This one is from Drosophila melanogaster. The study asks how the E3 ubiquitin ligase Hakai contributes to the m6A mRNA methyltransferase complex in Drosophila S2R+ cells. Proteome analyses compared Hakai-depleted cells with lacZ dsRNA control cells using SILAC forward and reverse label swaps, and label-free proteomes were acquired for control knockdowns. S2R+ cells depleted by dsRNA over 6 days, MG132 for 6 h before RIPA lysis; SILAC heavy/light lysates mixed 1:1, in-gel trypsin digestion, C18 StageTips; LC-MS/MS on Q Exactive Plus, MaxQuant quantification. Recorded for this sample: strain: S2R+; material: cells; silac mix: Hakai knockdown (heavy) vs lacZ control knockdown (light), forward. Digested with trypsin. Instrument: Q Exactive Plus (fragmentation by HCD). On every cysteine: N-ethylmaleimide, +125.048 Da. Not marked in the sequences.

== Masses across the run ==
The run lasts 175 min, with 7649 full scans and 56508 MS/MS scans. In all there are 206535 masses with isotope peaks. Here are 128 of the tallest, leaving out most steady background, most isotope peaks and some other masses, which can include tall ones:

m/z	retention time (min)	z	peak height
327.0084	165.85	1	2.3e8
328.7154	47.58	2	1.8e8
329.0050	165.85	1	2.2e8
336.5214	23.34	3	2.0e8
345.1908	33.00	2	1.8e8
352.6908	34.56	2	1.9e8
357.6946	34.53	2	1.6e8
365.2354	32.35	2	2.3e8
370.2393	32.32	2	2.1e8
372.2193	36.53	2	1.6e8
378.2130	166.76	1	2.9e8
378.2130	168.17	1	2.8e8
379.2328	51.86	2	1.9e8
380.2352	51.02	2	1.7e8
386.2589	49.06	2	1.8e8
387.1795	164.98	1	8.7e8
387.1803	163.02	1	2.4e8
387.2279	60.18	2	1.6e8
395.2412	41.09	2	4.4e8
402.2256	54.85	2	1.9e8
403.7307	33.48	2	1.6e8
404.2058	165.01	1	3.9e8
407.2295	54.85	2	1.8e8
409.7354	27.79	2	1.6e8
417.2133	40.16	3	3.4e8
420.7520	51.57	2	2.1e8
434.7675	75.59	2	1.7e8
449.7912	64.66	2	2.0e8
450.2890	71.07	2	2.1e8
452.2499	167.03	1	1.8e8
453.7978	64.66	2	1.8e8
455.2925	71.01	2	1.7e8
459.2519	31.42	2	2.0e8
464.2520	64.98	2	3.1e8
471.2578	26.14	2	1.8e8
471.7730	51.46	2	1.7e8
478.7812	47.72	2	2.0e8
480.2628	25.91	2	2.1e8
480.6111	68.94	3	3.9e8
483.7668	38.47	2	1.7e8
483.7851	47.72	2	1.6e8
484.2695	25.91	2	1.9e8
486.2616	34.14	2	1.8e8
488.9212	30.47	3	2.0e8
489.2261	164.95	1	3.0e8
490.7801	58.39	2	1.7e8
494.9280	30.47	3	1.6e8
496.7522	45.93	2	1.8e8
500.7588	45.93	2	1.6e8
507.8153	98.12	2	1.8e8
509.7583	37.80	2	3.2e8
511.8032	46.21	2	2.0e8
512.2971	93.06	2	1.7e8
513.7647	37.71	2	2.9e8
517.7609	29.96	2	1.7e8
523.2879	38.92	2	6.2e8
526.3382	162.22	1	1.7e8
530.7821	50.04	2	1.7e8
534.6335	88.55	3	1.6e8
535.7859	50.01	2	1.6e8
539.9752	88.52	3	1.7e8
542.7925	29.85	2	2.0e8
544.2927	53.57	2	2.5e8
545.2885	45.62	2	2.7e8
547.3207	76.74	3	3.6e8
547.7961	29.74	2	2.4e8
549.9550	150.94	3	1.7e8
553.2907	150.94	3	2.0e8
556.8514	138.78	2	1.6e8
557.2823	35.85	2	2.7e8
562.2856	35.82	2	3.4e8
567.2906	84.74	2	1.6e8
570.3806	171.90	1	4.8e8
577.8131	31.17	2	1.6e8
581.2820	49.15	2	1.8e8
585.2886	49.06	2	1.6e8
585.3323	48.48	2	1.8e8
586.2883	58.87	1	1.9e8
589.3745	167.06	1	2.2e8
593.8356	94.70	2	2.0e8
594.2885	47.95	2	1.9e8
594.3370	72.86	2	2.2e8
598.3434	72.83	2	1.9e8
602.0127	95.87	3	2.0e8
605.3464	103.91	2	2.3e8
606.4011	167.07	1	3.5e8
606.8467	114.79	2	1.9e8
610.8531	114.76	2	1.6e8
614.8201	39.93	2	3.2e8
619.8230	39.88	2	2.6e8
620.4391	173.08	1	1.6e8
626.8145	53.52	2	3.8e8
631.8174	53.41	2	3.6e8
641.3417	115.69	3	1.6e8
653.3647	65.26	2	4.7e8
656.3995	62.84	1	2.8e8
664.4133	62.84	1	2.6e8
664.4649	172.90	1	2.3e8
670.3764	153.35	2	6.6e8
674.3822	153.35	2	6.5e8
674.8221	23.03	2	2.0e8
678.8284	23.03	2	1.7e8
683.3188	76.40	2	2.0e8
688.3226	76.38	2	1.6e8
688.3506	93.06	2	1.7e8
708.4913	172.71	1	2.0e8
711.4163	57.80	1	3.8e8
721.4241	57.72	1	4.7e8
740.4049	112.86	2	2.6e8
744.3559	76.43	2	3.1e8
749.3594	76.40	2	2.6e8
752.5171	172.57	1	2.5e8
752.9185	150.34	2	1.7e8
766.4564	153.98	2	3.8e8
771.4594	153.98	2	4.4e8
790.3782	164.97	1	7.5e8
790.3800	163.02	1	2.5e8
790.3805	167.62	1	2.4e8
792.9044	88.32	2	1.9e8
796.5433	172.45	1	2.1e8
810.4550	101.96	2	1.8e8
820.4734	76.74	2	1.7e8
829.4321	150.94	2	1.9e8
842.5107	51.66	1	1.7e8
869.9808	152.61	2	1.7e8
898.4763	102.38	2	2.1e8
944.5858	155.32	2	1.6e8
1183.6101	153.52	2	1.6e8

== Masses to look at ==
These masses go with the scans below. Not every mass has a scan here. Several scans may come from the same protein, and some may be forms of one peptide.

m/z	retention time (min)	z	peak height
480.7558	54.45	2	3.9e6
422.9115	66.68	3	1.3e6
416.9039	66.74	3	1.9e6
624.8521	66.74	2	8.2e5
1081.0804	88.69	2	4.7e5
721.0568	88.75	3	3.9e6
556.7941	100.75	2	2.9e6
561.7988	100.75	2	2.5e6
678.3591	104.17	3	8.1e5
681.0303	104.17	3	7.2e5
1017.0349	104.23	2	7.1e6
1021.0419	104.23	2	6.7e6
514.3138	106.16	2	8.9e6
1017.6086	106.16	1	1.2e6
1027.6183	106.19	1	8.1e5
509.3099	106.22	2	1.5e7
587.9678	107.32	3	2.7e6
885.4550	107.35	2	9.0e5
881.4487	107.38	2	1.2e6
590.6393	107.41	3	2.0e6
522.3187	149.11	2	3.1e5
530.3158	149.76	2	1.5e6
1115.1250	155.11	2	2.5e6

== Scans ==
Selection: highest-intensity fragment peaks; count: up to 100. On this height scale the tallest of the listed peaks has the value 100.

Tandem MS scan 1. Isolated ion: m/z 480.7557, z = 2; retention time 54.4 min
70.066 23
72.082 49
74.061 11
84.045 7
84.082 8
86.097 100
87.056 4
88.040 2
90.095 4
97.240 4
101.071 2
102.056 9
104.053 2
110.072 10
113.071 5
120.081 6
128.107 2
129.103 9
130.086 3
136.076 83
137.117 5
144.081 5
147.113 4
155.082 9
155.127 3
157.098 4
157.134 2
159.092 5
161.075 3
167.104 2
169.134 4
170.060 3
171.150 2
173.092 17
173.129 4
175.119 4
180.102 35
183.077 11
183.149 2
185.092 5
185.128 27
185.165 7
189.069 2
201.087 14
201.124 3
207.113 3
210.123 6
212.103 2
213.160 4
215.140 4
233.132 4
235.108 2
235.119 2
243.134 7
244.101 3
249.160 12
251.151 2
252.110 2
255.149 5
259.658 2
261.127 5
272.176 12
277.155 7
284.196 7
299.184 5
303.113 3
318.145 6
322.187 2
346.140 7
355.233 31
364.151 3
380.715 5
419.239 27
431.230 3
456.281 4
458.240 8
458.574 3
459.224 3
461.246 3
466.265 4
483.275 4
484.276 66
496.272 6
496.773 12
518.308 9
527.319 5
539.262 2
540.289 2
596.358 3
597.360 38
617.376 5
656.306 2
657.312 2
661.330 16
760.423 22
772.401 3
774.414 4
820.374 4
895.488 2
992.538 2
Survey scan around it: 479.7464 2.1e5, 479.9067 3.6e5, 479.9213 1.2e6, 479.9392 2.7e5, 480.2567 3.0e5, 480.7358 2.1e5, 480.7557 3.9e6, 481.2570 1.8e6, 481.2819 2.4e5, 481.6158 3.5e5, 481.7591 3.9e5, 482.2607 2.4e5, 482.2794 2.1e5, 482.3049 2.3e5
Peptide candidates:
1. EAYLEAVR[+10.0083] | 99%
Peak identities:
  72.08 immonium V
  84.05 immonium E-H2O
  86.10 immonium L/I
  102.06 a(1)
  136.08 immonium Y
  173.09 a(2)
  183.08 b(2)-H2O
  185.13 y(1)
  201.09 b(2)
  207.11 internal AY-CO
  215.14 internal LE-CO
  235.11 internal AY
  243.13 internal LE
  249.16 internal YL-CO
  277.16 internal YL
  284.20 y(2)
  299.18 y(5)²⁺
  346.14 b(3)-H2O
  355.23 y(3)
  364.15 b(3)
  380.72 y(6)²⁺
  459.22 b(4)-H2O
  466.27 y(4)-H2O
  484.28 y(4)
  597.36 y(5)
  760.42 y(6)

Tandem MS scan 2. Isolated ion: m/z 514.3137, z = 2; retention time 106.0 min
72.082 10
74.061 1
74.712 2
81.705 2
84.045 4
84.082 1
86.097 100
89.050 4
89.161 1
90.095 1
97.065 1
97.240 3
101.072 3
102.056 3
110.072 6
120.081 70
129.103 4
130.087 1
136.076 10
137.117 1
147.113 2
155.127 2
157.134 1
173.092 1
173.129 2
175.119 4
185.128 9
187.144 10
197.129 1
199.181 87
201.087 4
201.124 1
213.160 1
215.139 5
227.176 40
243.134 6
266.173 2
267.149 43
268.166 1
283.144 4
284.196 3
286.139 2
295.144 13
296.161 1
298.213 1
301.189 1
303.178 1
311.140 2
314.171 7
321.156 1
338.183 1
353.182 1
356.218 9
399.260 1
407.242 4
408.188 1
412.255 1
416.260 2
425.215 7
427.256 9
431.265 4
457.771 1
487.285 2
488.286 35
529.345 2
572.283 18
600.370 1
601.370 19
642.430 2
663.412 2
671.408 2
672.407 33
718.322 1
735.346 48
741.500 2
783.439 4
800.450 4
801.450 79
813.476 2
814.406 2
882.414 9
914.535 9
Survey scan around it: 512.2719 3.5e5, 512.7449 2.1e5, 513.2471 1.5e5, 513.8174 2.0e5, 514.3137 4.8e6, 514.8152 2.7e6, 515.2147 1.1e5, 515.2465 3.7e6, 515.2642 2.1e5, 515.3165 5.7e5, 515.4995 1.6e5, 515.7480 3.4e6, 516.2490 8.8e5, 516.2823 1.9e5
Peptide candidates:
1. LLEAIGFVR[+10.0083] | 99%
Peak identities:
  72.08 immonium V
  84.05 immonium E-H2O
  86.10 immonium L/I
  102.06 immonium E
  120.08 immonium F
  173.09 internal EA-CO
  185.13 y(1)
  199.18 a(2)
  201.09 internal EA
  215.14 internal LE-CO
  227.18 b(2)
  243.13 internal LE
  284.20 y(2)
  296.16 internal LEA-H2O
  301.19 y(5)²⁺
  314.17 internal LEA
  356.22 b(3)
  399.26 a(4)
  427.26 b(4)
  431.27 y(3)
  457.77 y(8)²⁺
  488.29 y(4)
  601.37 y(5)
  672.41 y(6)
  783.44 y(7)-H2O
  801.45 y(7)
  914.54 y(8)

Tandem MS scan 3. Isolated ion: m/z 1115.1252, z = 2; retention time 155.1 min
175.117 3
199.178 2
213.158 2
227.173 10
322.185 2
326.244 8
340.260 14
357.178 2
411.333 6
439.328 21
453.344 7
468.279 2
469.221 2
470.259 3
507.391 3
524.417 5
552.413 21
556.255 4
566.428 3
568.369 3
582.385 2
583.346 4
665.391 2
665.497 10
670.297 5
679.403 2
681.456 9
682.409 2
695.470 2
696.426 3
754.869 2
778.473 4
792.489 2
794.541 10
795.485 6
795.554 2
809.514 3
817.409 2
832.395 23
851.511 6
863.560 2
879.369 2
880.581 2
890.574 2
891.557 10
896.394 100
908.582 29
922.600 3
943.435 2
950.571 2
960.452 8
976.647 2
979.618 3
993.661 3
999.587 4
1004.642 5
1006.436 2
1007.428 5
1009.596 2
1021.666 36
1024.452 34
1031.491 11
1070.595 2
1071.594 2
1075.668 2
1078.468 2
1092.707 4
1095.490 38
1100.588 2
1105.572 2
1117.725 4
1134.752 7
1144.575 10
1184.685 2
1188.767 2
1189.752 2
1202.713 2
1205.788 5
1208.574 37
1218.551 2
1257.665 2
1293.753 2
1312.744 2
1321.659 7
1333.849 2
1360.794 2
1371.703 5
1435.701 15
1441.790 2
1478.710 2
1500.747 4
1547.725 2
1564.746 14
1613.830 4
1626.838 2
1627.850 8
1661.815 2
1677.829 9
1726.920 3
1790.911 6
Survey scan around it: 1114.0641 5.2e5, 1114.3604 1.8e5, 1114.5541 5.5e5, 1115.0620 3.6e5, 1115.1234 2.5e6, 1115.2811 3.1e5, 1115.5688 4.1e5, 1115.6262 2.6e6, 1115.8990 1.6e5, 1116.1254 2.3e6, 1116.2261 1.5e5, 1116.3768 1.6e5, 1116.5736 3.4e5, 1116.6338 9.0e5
Peptide candidates:
1. ILLVLLENILAQPENSM[+15.9949]FR | 99%
Peak identities:
  175.12 y(1)
  199.18 a(2)
  227.17 b(2)
  322.19 y(2)
  326.24 internal LLV
  340.26 b(3)
  357.18 internal LEN
  411.33 a(4)
  439.33 b(4)
  469.22 y(3)
  470.26 internal LLEN
  524.42 a(5)
  552.41 b(5)
  556.26 y(4)
  665.50 b(6)
  670.30 y(5)
  794.54 b(7)
  832.40 y(7)-CH4SO
  879.37 y(7)-NH3
  890.57 b(8)-H2O
  891.56 b(8)-NH3
  896.39 y(7)
  908.58 b(8)
  960.45 y(8)-CH4SO
  1004.64 b(9)-NH3
  1006.44 y(8)-H2O
  1007.43 y(8)-NH3
  1021.67 b(9)
  1024.45 y(8)
  1031.49 y(9)-CH4SO
  1078.47 y(9)-NH3
  1095.49 y(9)
  1117.73 b(10)-NH3
  1134.75 b(10)
  1144.58 y(10)-CH4SO
  1188.77 b(11)-NH3
  1205.79 b(11)
  1208.57 y(10)
  1257.67 y(11)-CH4SO
  1321.66 y(11)
  1333.85 b(12)
  1371.70 y(12)-CH4SO
  1435.70 y(12)
  1500.75 y(13)-CH4SO
  1547.73 y(13)-NH3
  1564.75 y(13)
  1613.83 y(14)-CH4SO
  1677.83 y(14)
  1726.92 y(15)-CH4SO
  1790.91 y(15)

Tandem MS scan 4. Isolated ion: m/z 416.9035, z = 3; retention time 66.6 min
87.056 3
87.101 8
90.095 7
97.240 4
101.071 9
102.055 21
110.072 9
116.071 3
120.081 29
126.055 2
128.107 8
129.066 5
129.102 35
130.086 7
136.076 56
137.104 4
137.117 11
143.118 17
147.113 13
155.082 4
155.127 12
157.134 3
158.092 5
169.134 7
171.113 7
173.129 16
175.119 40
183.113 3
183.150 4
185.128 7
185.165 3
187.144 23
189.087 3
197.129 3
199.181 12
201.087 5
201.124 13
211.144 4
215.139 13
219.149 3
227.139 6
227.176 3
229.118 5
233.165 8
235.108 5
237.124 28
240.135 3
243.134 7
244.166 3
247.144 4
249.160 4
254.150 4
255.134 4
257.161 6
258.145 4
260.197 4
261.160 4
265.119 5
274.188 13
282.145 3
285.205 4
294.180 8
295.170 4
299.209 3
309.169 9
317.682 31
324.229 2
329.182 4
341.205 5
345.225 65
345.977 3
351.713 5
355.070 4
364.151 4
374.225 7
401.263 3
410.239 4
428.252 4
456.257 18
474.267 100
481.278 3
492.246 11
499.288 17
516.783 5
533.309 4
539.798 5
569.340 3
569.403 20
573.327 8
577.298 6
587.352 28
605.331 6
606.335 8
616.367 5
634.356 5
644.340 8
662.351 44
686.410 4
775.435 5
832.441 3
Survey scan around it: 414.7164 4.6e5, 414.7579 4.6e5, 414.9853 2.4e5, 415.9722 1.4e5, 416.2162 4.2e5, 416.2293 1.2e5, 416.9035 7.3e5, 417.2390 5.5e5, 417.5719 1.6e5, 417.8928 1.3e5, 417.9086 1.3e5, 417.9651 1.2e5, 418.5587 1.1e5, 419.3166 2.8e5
Peptide candidates:
1. GLKEAYLEAVR | 99%
Peak identities:
  102.06 immonium E
  136.08 immonium Y
  143.12 a(2)
  158.09 y(1)-NH3
  171.11 b(2)
  175.12 y(1)
  201.09 internal EA
  215.14 internal LE-CO
  235.11 internal AY
  240.14 internal KE-H2O
  243.13 internal LE
  257.16 y(2)-NH3
  258.15 internal KE
  274.19 y(2)
  294.18 y(5)²⁺
  299.21 b(3)
  329.18 internal KEA
  345.23 y(3)
  364.15 internal EAY
  410.24 b(4)-H2O
  428.25 b(4)
  456.26 y(4)-H2O
  474.27 y(4)
  481.28 b(5)-H2O
  492.25 internal KEAY
  499.29 b(5)
  539.80 y(9)²⁺
  569.34 y(5)-H2O
  587.35 y(5)
  634.36 a(6)
  644.34 b(6)-H2O
  662.35 b(6)
  775.44 b(7)

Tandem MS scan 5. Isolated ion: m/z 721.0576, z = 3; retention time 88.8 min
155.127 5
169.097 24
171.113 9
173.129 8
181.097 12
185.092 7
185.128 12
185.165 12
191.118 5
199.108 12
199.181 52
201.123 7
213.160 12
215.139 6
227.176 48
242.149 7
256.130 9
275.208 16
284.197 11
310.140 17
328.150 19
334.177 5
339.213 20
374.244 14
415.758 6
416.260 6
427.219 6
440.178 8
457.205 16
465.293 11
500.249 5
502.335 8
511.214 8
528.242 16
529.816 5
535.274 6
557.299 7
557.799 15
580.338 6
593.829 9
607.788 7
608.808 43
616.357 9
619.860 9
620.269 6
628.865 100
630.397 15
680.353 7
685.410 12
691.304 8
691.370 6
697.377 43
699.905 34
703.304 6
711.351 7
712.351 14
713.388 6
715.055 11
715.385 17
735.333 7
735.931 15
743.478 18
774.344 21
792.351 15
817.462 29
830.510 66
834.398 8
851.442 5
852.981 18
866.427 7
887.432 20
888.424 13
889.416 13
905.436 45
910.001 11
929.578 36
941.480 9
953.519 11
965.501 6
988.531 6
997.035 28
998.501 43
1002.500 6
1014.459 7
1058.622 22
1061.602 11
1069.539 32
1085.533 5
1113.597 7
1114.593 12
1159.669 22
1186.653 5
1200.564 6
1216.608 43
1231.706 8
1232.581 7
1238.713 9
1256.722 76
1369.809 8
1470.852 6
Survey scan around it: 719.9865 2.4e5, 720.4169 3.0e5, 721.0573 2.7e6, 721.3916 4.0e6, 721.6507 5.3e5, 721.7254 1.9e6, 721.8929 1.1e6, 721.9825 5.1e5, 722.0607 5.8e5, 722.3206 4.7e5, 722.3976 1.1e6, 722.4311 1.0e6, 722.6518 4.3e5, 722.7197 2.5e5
Peptide candidates:
1. APSSNAYTLPTEVSLQQVKK | 99%
Peak identities:
  169.10 b(2)
  171.11 internal PT-CO
  173.13 internal SL-CO
  181.10 internal PT-H2O
  185.09 internal PS
  199.11 internal PT
  201.12 internal SL
  215.14 internal TL
  242.15 internal LQ
  256.13 b(3)
  275.21 y(2)
  310.14 internal PTE-H2O
  328.15 internal PTE
  415.76 y(7)²⁺
  416.26 y(7)²⁺ iso1
  427.22 internal PTEV
  440.18 b(5)-NH3
  457.21 b(5)
  465.29 y(8)²⁺
  500.25 a(6)
  502.34 y(4)
  511.21 b(6)-NH3
  528.24 b(6)
  529.82 y(9)²⁺
  580.34 y(10)²⁺
  619.86 y(11)-H2O²⁺
  620.27 internal PSSNAY
  628.87 y(11)²⁺
  630.40 y(5)
  685.41 y(12)²⁺
  691.30 b(7)
  697.38 y(19)³⁺
  715.06 precursor-H2O³⁺
  715.39 precursor-NH3³⁺
  735.93 y(13)²⁺
  743.48 y(6)
  774.34 b(8)-H2O
  792.35 b(8)
  817.46 y(14)²⁺
  830.51 y(7)
  852.98 y(15)²⁺
  887.43 b(9)-H2O
  905.44 b(9)
  910.00 y(16)²⁺
  929.58 y(8)
  953.52 y(17)²⁺
  988.53 y(18)-NH3²⁺
  997.04 y(18)²⁺
  1002.50 b(10)
  1058.62 y(9)
  1085.53 b(11)-H2O
  1159.67 y(10)
  1232.58 b(12)
  1238.71 y(11)-H2O
  1256.72 y(11)
  1369.81 y(12)
  1470.85 y(13)

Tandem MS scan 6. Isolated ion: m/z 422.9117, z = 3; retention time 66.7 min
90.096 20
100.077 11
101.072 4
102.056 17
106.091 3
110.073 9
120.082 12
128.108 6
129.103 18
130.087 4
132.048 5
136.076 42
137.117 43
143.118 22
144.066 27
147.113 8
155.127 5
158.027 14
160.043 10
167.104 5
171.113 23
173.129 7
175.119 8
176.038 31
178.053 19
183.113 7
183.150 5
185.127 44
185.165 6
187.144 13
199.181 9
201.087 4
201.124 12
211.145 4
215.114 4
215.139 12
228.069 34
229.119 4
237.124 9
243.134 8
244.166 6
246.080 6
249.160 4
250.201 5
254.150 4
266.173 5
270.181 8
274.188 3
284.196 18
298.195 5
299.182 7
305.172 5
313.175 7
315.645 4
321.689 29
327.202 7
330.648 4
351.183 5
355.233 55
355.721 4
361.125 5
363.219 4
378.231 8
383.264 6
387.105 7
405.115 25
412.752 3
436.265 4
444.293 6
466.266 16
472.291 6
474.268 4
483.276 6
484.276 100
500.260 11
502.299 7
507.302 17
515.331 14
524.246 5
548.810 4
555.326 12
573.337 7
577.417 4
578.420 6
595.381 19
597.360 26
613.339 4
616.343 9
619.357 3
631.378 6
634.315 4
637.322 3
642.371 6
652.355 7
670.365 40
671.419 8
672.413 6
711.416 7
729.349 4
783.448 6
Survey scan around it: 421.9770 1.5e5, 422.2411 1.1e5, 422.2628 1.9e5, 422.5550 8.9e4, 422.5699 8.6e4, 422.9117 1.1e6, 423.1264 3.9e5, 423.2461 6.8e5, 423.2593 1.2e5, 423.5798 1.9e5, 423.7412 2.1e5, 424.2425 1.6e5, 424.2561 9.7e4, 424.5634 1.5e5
Relative to scan 1, this peptide measures about 306.22 Da heavier. Shared peaks include that scan's y(1), y(2), y(3), y(4), y(5) and y(5)²⁺. Shifted by that mass: scan 1's b(2) to 507.30 (b(5) here), b(3) to 670.37 (b(6) here).
Peptide candidates:
1. GLK[+8.0142]EAYLEAVR[+10.0083] | 99%
Peak identities:
  102.06 immonium E
  136.08 immonium Y
  143.12 a(2)
  171.11 b(2)
  185.13 y(1)
  284.20 y(2)
  299.18 y(5)²⁺
  355.23 y(3)
  436.27 b(4)
  466.27 y(4)-H2O
  484.28 y(4)
  500.26 internal K[+8.0142]EAY
  507.30 b(5)
  548.81 y(9)²⁺
  597.36 y(5)
  642.37 a(6)
  652.36 b(6)-H2O
  670.37 b(6)
  783.45 b(7)

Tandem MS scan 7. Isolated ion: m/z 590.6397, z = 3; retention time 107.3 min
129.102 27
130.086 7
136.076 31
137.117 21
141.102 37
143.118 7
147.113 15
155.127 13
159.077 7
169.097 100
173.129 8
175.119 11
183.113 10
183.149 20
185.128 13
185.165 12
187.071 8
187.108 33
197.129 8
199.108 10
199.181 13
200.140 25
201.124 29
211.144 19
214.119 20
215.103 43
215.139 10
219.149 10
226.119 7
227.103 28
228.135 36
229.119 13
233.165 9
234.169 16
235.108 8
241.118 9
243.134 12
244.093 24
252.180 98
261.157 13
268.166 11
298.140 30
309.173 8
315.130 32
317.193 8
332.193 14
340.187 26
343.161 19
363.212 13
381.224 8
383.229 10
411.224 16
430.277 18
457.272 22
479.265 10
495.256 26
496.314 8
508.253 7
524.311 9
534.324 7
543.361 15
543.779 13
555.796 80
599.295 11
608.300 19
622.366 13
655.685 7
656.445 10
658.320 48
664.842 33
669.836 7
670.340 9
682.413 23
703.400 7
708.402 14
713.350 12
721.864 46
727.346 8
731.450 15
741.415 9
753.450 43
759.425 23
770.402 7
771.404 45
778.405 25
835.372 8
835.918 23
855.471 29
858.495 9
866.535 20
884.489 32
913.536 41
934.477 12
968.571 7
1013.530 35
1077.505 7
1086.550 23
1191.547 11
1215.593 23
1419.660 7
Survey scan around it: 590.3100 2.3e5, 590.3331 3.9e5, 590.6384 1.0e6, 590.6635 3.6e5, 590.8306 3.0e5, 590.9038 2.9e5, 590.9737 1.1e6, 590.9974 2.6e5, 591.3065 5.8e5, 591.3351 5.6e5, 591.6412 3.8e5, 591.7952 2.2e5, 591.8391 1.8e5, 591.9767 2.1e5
Peptide candidates:
1. VDINLECVHQIEPK[+8.0142] | 99%
Peak identities:
  137.12 y(1)-H2O
  155.13 y(1)
  187.11 a(2)
  215.10 b(2)
  234.17 y(2)-H2O
  252.18 y(2)
  340.19 internal IEP
  343.16 internal DIN
  363.21 y(3)-H2O
  381.22 y(3)
  508.25 internal HQIE
  543.78 y(8)²⁺
  599.30 y(9)-H2O²⁺
  608.30 y(9)²⁺
  622.37 y(5)
  664.84 y(10)²⁺
  713.35 y(11)-NH3²⁺
  721.86 y(11)²⁺
  741.42 y(6)-H2O
  759.43 y(6)
  778.41 y(12)²⁺
  835.92 y(13)²⁺
  858.50 y(7)
  1086.55 y(8)
  1215.59 y(9)

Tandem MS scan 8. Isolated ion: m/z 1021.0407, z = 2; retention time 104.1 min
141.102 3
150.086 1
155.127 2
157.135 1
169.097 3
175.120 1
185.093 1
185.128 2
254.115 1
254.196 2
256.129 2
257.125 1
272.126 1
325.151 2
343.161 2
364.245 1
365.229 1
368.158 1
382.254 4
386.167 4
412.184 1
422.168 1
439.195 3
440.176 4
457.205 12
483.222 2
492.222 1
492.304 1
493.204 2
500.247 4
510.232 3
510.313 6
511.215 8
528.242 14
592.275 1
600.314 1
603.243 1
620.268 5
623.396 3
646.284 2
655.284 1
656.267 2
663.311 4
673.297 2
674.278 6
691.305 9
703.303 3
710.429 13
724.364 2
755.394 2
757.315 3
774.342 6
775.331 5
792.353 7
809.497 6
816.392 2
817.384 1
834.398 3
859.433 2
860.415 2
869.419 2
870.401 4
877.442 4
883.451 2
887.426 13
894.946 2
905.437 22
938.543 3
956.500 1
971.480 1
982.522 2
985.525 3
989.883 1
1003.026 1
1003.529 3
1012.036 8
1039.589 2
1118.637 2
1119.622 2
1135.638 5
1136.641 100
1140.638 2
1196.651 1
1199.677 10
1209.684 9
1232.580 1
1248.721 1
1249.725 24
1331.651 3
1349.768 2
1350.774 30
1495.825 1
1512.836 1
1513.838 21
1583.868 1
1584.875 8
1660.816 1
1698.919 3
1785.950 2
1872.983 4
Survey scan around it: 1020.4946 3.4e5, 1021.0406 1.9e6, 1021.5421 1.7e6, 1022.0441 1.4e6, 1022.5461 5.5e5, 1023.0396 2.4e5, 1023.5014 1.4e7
Compared with scan 5, the neutral mass is about 120.08 Da lighter. Recurring here: that scan's b(2), b(3), b(5), b(6), b(7), b(8), b(9) and b(12). Moved by the same mass: scan 5's y(2) to 155.13 (y(1) here), y(4) to 382.25 (y(3) here), y(5) to 510.31 (y(4) here), y(6) to 623.40 (y(5) here), y(7) to 710.43 (y(6) here).
Peptide candidates:
1. APSSNAYTLPTEVSLQQVK[+8.0142] | 99%
Peak identities:
  141.10 a(2)
  155.13 y(1)
  169.10 b(2)
  185.09 internal PS
  254.12 internal PSS-H2O
  254.20 y(2)
  256.13 b(3)
  257.13 internal QQ
  272.13 internal PSS
  325.15 b(4)-H2O
  343.16 b(4)
  364.25 y(3)-H2O
  365.23 y(3)-NH3
  382.25 y(3)
  386.17 internal PSSN
  439.20 b(5)-H2O
  440.18 b(5)-NH3
  457.21 b(5)
  492.30 y(4)-H2O
  500.25 a(6)
  510.23 b(6)-H2O
  510.31 y(4)
  511.22 b(6)-NH3
  528.24 b(6)
  620.27 internal PSSNAY
  623.40 y(5)
  663.31 a(7)
  673.30 b(7)-H2O
  674.28 b(7)-NH3
  691.31 b(7)
  710.43 y(6)
  774.34 b(8)-H2O
  775.33 b(8)-NH3
  792.35 b(8)
  809.50 y(7)
  877.44 a(9)
  887.43 b(9)-H2O
  905.44 b(9)
  938.54 y(8)
  985.53 y(18)²⁺
  1012.04 precursor-H2O²⁺
  1039.59 y(9)
  1118.64 y(10)-H2O
  1119.62 y(10)-NH3
  1136.64 y(10)
  1232.58 b(12)
  1249.73 y(11)
  1331.65 b(13)
  1350.77 y(12)
  1495.83 y(13)-H2O
  1513.84 y(13)
  1584.88 y(14)
  1698.92 y(15)
  1785.95 y(16)
  1872.98 y(17)

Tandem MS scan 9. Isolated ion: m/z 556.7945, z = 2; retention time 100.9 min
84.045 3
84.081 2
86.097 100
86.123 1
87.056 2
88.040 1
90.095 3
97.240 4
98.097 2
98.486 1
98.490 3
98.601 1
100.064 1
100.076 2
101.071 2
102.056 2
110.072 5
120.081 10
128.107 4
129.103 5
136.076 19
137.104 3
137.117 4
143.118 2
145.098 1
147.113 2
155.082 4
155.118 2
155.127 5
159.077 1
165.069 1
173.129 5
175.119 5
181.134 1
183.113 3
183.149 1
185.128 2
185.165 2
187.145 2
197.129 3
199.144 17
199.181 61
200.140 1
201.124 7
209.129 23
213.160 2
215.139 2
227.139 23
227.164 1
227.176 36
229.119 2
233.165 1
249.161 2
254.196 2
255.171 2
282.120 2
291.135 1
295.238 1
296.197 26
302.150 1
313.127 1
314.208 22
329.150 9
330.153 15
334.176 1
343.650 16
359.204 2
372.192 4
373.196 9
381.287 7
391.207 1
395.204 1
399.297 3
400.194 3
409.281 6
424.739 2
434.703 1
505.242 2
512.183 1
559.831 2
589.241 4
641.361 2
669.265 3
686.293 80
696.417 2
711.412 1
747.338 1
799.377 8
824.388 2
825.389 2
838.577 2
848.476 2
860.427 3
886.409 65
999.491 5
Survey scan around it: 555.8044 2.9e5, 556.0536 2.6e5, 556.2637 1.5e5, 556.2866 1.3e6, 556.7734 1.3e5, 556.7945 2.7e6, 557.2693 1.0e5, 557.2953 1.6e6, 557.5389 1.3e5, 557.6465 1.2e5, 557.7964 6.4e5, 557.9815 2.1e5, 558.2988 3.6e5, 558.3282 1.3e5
Peptide candidates:
1. LLSLPGCER | 95%
Peak identities:
  84.05 immonium E-H2O
  86.10 immonium L/I
  102.06 immonium E
  155.08 internal PG
  173.13 internal LS-CO
  175.12 y(1)
  183.11 internal LS-H2O
  199.18 a(2)
  201.12 internal LS
  227.18 b(2)
  296.20 b(3)-H2O
  314.21 b(3)
  343.65 y(5)²⁺
  400.19 y(6)²⁺
  409.28 b(4)-H2O
  434.70 y(7)-H2O²⁺
  512.18 internal PGCE
  589.24 y(4)
  669.27 y(5)-NH3
  686.29 y(5)
  799.38 y(6)
  886.41 y(7)
  999.49 y(8)

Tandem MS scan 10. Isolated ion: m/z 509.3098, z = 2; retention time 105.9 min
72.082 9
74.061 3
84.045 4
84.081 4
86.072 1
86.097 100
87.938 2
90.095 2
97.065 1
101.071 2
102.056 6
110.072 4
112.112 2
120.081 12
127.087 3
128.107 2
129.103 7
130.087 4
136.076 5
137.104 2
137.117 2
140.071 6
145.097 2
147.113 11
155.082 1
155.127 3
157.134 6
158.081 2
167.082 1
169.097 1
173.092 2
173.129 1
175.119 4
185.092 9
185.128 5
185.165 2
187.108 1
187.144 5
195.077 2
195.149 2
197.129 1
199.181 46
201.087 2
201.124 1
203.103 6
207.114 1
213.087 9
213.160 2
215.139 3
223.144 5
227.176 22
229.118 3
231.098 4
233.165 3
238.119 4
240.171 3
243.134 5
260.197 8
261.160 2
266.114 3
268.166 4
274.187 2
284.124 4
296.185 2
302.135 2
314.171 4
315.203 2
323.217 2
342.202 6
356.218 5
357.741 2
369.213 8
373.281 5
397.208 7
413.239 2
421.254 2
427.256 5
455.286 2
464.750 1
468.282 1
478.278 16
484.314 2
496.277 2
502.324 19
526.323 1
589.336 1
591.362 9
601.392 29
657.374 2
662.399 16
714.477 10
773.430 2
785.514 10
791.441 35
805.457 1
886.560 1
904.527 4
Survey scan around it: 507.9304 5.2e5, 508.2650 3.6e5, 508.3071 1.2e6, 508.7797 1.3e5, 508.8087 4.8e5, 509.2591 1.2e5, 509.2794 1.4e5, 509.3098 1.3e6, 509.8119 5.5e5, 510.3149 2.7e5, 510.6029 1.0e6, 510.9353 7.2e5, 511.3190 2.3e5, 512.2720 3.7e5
Relative to scan 2, the neutral mass is about 10.01 Da lighter. Recurring here: that scan's b(2), b(3) and b(4). Shifted by that mass: that scan's y(1) to 175.12, y(2) to 274.19, y(3) to 421.25, y(4) to 478.28, y(5) to 591.36.
Peptide candidates:
1. LLEAIGFVR | 99%
Peak identities:
  72.08 immonium V
  84.05 immonium E-H2O
  86.10 immonium L/I
  102.06 immonium E
  120.08 immonium F
  157.13 internal AI-CO
  173.09 internal EA-CO
  175.12 y(1)
  185.13 internal AI
  199.18 a(2)
  201.09 internal EA
  215.14 internal LE-CO
  227.18 b(2)
  243.13 internal LE
  274.19 y(2)
  296.19 y(5)²⁺
  314.17 internal LEA
  356.22 b(3)
  421.25 y(3)
  427.26 b(4)
  478.28 y(4)
  591.36 y(5)
  662.40 y(6)
  773.43 y(7)-H2O
  791.44 y(7)
  904.53 y(8)

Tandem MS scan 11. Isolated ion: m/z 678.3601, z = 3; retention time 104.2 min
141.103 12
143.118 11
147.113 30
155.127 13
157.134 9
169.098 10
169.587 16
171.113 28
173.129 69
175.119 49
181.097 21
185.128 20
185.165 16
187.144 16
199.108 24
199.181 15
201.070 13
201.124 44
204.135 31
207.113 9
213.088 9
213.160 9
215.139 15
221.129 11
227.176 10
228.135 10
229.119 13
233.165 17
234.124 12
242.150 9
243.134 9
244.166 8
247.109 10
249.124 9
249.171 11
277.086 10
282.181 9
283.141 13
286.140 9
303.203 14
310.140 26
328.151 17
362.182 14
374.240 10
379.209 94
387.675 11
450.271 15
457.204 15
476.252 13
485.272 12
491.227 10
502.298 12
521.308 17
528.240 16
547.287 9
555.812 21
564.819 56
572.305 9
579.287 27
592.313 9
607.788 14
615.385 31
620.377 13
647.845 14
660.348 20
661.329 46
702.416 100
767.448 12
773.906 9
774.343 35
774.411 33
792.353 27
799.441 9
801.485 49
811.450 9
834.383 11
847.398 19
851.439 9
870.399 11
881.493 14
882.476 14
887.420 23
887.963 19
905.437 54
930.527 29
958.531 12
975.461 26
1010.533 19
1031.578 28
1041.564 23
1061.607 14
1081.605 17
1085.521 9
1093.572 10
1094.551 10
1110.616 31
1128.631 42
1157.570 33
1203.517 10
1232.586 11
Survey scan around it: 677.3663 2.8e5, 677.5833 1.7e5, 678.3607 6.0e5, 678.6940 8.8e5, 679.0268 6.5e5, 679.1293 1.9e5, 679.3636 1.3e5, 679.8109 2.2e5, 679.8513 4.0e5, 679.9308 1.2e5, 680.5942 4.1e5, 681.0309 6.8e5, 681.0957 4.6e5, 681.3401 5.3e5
Relative to scan 8, this peptide measures about 8.01 Da lighter. The peaks in common include scan 8's b(2), b(5), b(6), b(8), b(9) and b(12). Moved by the same mass: scan 8's y(1) to 147.11, y(3) to 374.24, y(4) to 502.30, y(5) to 615.39, y(6) to 702.42.
Peptide candidates:
1. APSSNAYTLPTEVSLQQVK | 99%
Peak identities:
  141.10 a(2)
  147.11 y(1)
  169.10 b(2)
  228.14 a(3)
  310.14 internal PTE-H2O
  328.15 internal PTE
  374.24 y(3)
  457.20 b(5)
  485.27 y(4)-NH3
  502.30 y(4)
  528.24 b(6)
  555.81 y(10)-H2O²⁺
  564.82 y(10)²⁺
  615.39 y(5)
  702.42 y(6)
  774.34 b(8)-H2O
  792.35 b(8)
  801.49 y(7)
  887.42 b(9)-H2O
  905.44 b(9)
  930.53 y(8)
  1031.58 y(9)
  1085.52 b(11)-H2O
  1110.62 y(10)-H2O
  1128.63 y(10)
  1232.59 b(12)

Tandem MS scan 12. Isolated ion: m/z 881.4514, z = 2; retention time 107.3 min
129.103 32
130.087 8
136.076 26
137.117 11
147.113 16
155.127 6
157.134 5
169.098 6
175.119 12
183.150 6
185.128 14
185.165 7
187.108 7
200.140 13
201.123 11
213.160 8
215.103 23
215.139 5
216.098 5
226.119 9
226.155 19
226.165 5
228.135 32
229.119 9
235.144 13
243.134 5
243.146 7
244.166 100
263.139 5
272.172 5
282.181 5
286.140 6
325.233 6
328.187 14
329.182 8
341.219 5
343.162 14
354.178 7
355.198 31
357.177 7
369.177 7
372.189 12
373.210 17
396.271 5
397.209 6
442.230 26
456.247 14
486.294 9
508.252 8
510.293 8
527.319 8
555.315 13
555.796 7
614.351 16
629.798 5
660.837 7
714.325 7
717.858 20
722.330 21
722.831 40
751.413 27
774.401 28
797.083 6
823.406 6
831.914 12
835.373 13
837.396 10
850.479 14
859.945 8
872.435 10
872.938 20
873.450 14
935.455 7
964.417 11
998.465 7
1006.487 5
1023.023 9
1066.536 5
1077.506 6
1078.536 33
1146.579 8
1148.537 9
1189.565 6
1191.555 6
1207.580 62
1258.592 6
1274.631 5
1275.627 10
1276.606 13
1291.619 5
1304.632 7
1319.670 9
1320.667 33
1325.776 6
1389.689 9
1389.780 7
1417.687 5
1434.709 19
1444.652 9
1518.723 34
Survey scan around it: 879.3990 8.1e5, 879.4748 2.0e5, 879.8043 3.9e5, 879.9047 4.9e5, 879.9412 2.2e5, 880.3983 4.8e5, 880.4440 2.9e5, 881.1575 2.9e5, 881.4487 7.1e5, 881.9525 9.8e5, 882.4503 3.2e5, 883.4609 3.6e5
Compared with scan 7, this peptide measures about 8.01 Da lighter. Recurring here: that scan's b(2). Moved by the same mass: that scan's y(1) to 147.11, y(2) to 244.17, y(3) to 373.21, y(5) to 614.35, y(6) to 751.41.
Peptide candidates:
1. VDINLECVHQIEPK | 99%
Peak identities:
  129.10 y(1)-H2O
  130.09 y(1)-NH3
  147.11 y(1)
  187.11 a(2)
  200.14 internal IN-CO
  201.12 internal DI-CO
  215.10 b(2)
  215.14 internal LE-CO
  226.16 y(2)-H2O
  228.14 internal IN
  229.12 internal DI
  243.13 internal LE
  244.17 y(2)
  328.19 b(3)
  341.22 internal INL
  343.16 internal DIN
  355.20 y(3)-H2O
  357.18 internal NLE
  373.21 y(3)
  442.23 b(4)
  456.25 internal DINL
  486.29 y(4)
  508.25 internal HQIE
  527.32 a(5)
  555.32 b(5)
  614.35 y(5)
  629.80 b(10)-H2O²⁺
  660.84 y(10)²⁺
  717.86 y(11)²⁺
  751.41 y(6)
  774.40 y(12)²⁺
  823.41 y(13)-NH3²⁺
  831.91 y(13)²⁺
  850.48 y(7)
  872.44 precursor-H2O²⁺
  872.94 precursor-NH3²⁺
  1078.54 y(8)
  1148.54 b(9)
  1189.57 y(9)-H2O
  1207.58 y(9)
  1258.59 b(10)-H2O
  1276.61 b(10)
  1320.67 y(10)
  1389.69 b(11)
  1417.69 y(11)-NH3
  1434.71 y(11)
  1518.72 b(12)

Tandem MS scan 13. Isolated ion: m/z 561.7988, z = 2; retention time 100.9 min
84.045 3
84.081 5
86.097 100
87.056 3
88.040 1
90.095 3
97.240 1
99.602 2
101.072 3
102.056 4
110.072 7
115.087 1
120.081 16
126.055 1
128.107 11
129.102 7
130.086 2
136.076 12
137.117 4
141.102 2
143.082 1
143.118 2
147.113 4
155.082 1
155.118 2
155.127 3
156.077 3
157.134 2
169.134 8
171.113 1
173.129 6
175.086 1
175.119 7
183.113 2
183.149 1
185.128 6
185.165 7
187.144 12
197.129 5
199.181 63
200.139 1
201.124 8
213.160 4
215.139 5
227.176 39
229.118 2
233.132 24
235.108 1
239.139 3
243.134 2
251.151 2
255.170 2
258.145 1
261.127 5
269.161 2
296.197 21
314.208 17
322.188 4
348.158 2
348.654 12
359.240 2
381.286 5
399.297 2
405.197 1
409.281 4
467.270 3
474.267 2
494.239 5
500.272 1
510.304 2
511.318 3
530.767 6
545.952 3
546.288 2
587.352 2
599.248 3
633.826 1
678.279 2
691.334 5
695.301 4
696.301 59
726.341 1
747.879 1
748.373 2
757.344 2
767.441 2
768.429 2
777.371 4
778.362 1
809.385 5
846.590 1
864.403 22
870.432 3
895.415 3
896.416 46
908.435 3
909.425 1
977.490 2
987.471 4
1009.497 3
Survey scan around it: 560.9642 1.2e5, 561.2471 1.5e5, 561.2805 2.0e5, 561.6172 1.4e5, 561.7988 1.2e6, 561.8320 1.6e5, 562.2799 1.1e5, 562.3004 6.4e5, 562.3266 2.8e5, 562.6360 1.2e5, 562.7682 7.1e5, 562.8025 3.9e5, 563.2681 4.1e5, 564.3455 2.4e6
Compared with scan 9, this peptide measures about 10.01 Da heavier. Recurring here: scan 9's b(2) and b(3). Shifted by that mass, divided by the ion's charge: scan 9's y(1) to 185.13, y(4) to 599.25, y(5) to 696.30, y(5)²⁺ to 348.65, y(6) to 809.39.
Peptide candidates:
1. LLSLPGCER[+10.0083] | 99%
Peak identities:
  84.05 immonium E-H2O
  86.10 immonium L/I
  102.06 immonium E
  155.08 internal PG
  173.13 internal LS-CO
  183.11 internal LS-H2O
  185.13 y(1)
  199.18 a(2)
  201.12 internal LS
  227.18 b(2)
  296.20 b(3)-H2O
  314.21 b(3)
  348.65 y(5)²⁺
  405.20 y(6)²⁺
  409.28 b(4)-H2O
  599.25 y(4)
  696.30 y(5)
  809.39 y(6)
  896.42 y(7)
  1009.50 y(8)

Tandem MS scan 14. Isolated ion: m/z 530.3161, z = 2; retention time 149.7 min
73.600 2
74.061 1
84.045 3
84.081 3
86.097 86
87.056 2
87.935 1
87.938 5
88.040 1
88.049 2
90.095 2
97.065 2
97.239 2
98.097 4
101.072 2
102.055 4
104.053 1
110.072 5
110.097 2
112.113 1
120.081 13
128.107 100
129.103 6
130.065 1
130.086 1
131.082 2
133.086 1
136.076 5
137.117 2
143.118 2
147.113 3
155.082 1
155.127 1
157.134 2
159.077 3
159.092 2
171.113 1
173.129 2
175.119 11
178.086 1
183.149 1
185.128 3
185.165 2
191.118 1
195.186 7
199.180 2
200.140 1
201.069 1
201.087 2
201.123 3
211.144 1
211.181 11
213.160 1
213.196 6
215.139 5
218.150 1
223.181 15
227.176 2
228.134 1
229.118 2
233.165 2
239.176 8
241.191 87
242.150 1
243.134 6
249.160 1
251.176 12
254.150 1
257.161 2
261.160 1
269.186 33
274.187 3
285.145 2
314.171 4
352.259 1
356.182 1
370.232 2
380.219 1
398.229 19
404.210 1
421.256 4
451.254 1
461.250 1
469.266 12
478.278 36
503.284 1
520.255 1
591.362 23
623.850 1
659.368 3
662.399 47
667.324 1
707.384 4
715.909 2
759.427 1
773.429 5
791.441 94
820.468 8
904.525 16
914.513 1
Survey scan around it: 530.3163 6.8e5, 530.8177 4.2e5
Compared with scan 10, this peptide measures about 42.01 Da heavier. Recurring here: scan 10's y(1), y(2), y(3), y(4), y(5), y(6), y(7) and y(8). Moved by the same mass: that scan's b(2) to 269.19, b(3) to 398.23, b(4) to 469.27.
Peptide candidates:
1. [+42.0106]-LLEAIGFVR | 85%
Peak identities:
  84.05 immonium E-H2O
  86.10 immonium L/I
  102.06 immonium E
  120.08 immonium F
  128.11 a(1)
  143.12 internal IG-CO
  157.13 internal AI-CO
  171.11 internal IG
  175.12 y(1)
  185.13 internal AI
  201.09 internal EA
  215.14 internal LE-CO
  241.19 a(2)
  242.15 internal AIG
  243.13 internal LE
  251.18 b(2)-H2O
  257.16 y(2)-NH3
  269.19 b(2)
  274.19 y(2)
  314.17 internal LEA
  370.23 a(3)
  380.22 b(3)-H2O
  398.23 b(3)
  421.26 y(3)
  451.25 b(4)-H2O
  461.25 y(4)-NH3
  469.27 b(4)
  478.28 y(4)
  591.36 y(5)
  662.40 y(6)
  773.43 y(7)-H2O
  791.44 y(7)
  904.53 y(8)

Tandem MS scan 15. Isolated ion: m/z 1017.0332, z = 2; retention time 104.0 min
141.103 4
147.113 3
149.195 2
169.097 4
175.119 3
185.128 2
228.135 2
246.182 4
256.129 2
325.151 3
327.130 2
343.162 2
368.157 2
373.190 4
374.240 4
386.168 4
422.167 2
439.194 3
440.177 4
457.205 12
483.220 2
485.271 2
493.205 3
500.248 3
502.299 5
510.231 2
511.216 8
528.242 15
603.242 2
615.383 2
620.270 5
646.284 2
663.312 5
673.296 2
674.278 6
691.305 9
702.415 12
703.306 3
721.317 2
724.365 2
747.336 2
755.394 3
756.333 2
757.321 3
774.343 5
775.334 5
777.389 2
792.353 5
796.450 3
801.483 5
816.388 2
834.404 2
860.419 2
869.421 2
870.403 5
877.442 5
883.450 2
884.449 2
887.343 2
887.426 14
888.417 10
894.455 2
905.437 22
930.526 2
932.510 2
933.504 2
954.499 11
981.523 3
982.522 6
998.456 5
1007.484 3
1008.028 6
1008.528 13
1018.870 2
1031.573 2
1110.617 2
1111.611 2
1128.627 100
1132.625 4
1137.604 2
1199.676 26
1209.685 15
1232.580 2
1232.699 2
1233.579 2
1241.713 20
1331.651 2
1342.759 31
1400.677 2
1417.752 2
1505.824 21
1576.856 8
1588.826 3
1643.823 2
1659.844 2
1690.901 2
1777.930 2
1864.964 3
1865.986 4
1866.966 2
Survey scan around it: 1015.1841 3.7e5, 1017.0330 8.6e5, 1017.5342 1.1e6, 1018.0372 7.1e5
Same neutral mass as scan 11, in a different charge state and at about the same time. Shared peaks include scan 11's y(3), y(4), y(5), y(6), y(7), y(8), y(9) and y(10).
Peptide candidates:
1. APSSNAYTLPTEVSLQQVK | 99%
Peak identities:
  141.10 a(2)
  147.11 y(1)
  169.10 b(2)
  228.14 a(3)
  246.18 y(2)
  256.13 b(3)
  325.15 b(4)-H2O
  343.16 b(4)
  374.24 y(3)
  386.17 internal PSSN
  439.19 b(5)-H2O
  440.18 b(5)-NH3
  457.21 b(5)
  485.27 y(4)-NH3
  500.25 a(6)
  502.30 y(4)
  510.23 b(6)-H2O
  511.22 b(6)-NH3
  528.24 b(6)
  615.38 y(5)
  620.27 internal PSSNAY
  663.31 a(7)
  673.30 b(7)-H2O
  674.28 b(7)-NH3
  691.31 b(7)
  702.42 y(6)
  774.34 b(8)-H2O
  775.33 b(8)-NH3
  792.35 b(8)
  801.48 y(7)
  877.44 a(9)
  887.43 b(9)-H2O
  888.42 b(9)-NH3
  905.44 b(9)
  930.53 y(8)
  1008.03 precursor-H2O²⁺
  1008.53 precursor-NH3²⁺
  1031.57 y(9)
  1110.62 y(10)-H2O
  1111.61 y(10)-H2O iso1
  1128.63 y(10)
  1232.58 b(12)
  1233.58 b(12) iso1
  1241.71 y(11)
  1331.65 b(13)
  1342.76 y(12)
  1400.68 b(14)-H2O
  1505.82 y(13)
  1576.86 y(14)
  1690.90 y(15)
  1777.93 y(16)
  1864.96 y(17)

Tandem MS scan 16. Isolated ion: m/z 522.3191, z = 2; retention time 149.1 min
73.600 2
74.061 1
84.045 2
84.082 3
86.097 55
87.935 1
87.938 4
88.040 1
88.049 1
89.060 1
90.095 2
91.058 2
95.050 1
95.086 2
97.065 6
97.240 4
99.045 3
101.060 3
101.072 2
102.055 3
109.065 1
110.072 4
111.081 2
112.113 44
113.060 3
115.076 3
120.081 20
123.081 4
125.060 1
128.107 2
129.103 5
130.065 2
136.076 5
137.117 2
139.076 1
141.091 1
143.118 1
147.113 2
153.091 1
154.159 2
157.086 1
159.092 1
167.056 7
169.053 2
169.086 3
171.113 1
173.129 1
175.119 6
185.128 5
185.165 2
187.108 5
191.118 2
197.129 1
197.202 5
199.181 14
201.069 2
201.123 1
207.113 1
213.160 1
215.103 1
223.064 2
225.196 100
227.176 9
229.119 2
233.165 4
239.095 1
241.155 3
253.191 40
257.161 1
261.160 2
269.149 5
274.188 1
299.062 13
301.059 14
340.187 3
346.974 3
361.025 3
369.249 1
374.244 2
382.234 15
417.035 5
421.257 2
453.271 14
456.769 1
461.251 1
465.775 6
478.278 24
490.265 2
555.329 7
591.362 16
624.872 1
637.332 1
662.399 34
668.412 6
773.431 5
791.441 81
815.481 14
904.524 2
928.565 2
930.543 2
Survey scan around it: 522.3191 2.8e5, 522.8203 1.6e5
Against scan 10, the neutral mass is about 26.02 Da heavier. Recurring here: scan 10's y(1), y(2), y(3), y(4), y(5), y(6), y(7) and y(8). Moved by the same mass: that scan's b(2) to 253.19, b(3) to 382.23, b(4) to 453.27.
Peptide candidates:
1. [+26.0157]-LLEAIGFVR | 80%
Peak identities:
  84.05 immonium E-H2O
  86.10 immonium L/I
  102.06 immonium E
  112.11 a(1)
  120.08 immonium F
  143.12 internal IG-CO
  171.11 internal IG
  175.12 y(1)
  185.13 internal AI
  225.20 a(2)
  253.19 b(2)
  257.16 y(2)-NH3
  274.19 y(2)
  382.23 b(3)
  421.26 y(3)
  453.27 b(4)
  461.25 y(4)-NH3
  478.28 y(4)
  591.36 y(5)
  662.40 y(6)
  773.43 y(7)-H2O
  791.44 y(7)
  904.52 y(8)

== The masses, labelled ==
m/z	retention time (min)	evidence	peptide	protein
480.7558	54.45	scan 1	EAYLEAVR[+10.0083]	Pngl
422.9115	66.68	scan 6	GLK[+8.0142]EAYLEAVR[+10.0083]	Pngl
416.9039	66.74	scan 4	GLKEAYLEAVR	Pngl
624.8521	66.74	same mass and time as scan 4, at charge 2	GLKEAYLEAVR	Pngl
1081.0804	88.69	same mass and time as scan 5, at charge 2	APSSNAYTLPTEVSLQQVKK	Pngl
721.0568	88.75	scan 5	APSSNAYTLPTEVSLQQVKK	Pngl
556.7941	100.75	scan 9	LLSLPGCER	Pngl
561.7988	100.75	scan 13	LLSLPGCER[+10.0083]	Pngl
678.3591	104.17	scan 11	APSSNAYTLPTEVSLQQVK	Pngl
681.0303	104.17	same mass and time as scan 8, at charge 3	APSSNAYTLPTEVSLQQVK[+8.0142]	Pngl
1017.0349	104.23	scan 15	APSSNAYTLPTEVSLQQVK	Pngl
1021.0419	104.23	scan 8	APSSNAYTLPTEVSLQQVK[+8.0142]	Pngl
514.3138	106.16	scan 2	LLEAIGFVR[+10.0083]	Pngl
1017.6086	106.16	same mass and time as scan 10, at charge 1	LLEAIGFVR	Pngl
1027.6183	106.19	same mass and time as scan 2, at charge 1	LLEAIGFVR[+10.0083]	Pngl
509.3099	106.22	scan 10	LLEAIGFVR	Pngl
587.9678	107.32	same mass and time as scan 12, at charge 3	VDINLECVHQIEPK	Pngl
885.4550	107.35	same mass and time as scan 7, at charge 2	VDINLECVHQIEPK[+8.0142]	Pngl
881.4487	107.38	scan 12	VDINLECVHQIEPK	Pngl
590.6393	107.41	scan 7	VDINLECVHQIEPK[+8.0142]	Pngl
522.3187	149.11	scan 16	[+26.0157]-LLEAIGFVR (uncertain)	Pngl, if the peptide is right
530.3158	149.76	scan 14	[+42.0106]-LLEAIGFVR	Pngl
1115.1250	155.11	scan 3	ILLVLLENILAQPENSM[+15.9949]FR	Pngl

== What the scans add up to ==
- Scans 1, 2, 3, 4, 5, 6, 7, 8, 9, 10, 11, 12, 13, 14 and 15: 8 peptides of Peptide-N(4)-(N-acetyl-beta-glucosaminyl)asparagine amidase (Pngl, Q7KRR5). These scans cover residues 2-15, 27-56 and 69-106 of its 631 residues. Scan 16 may belong here too.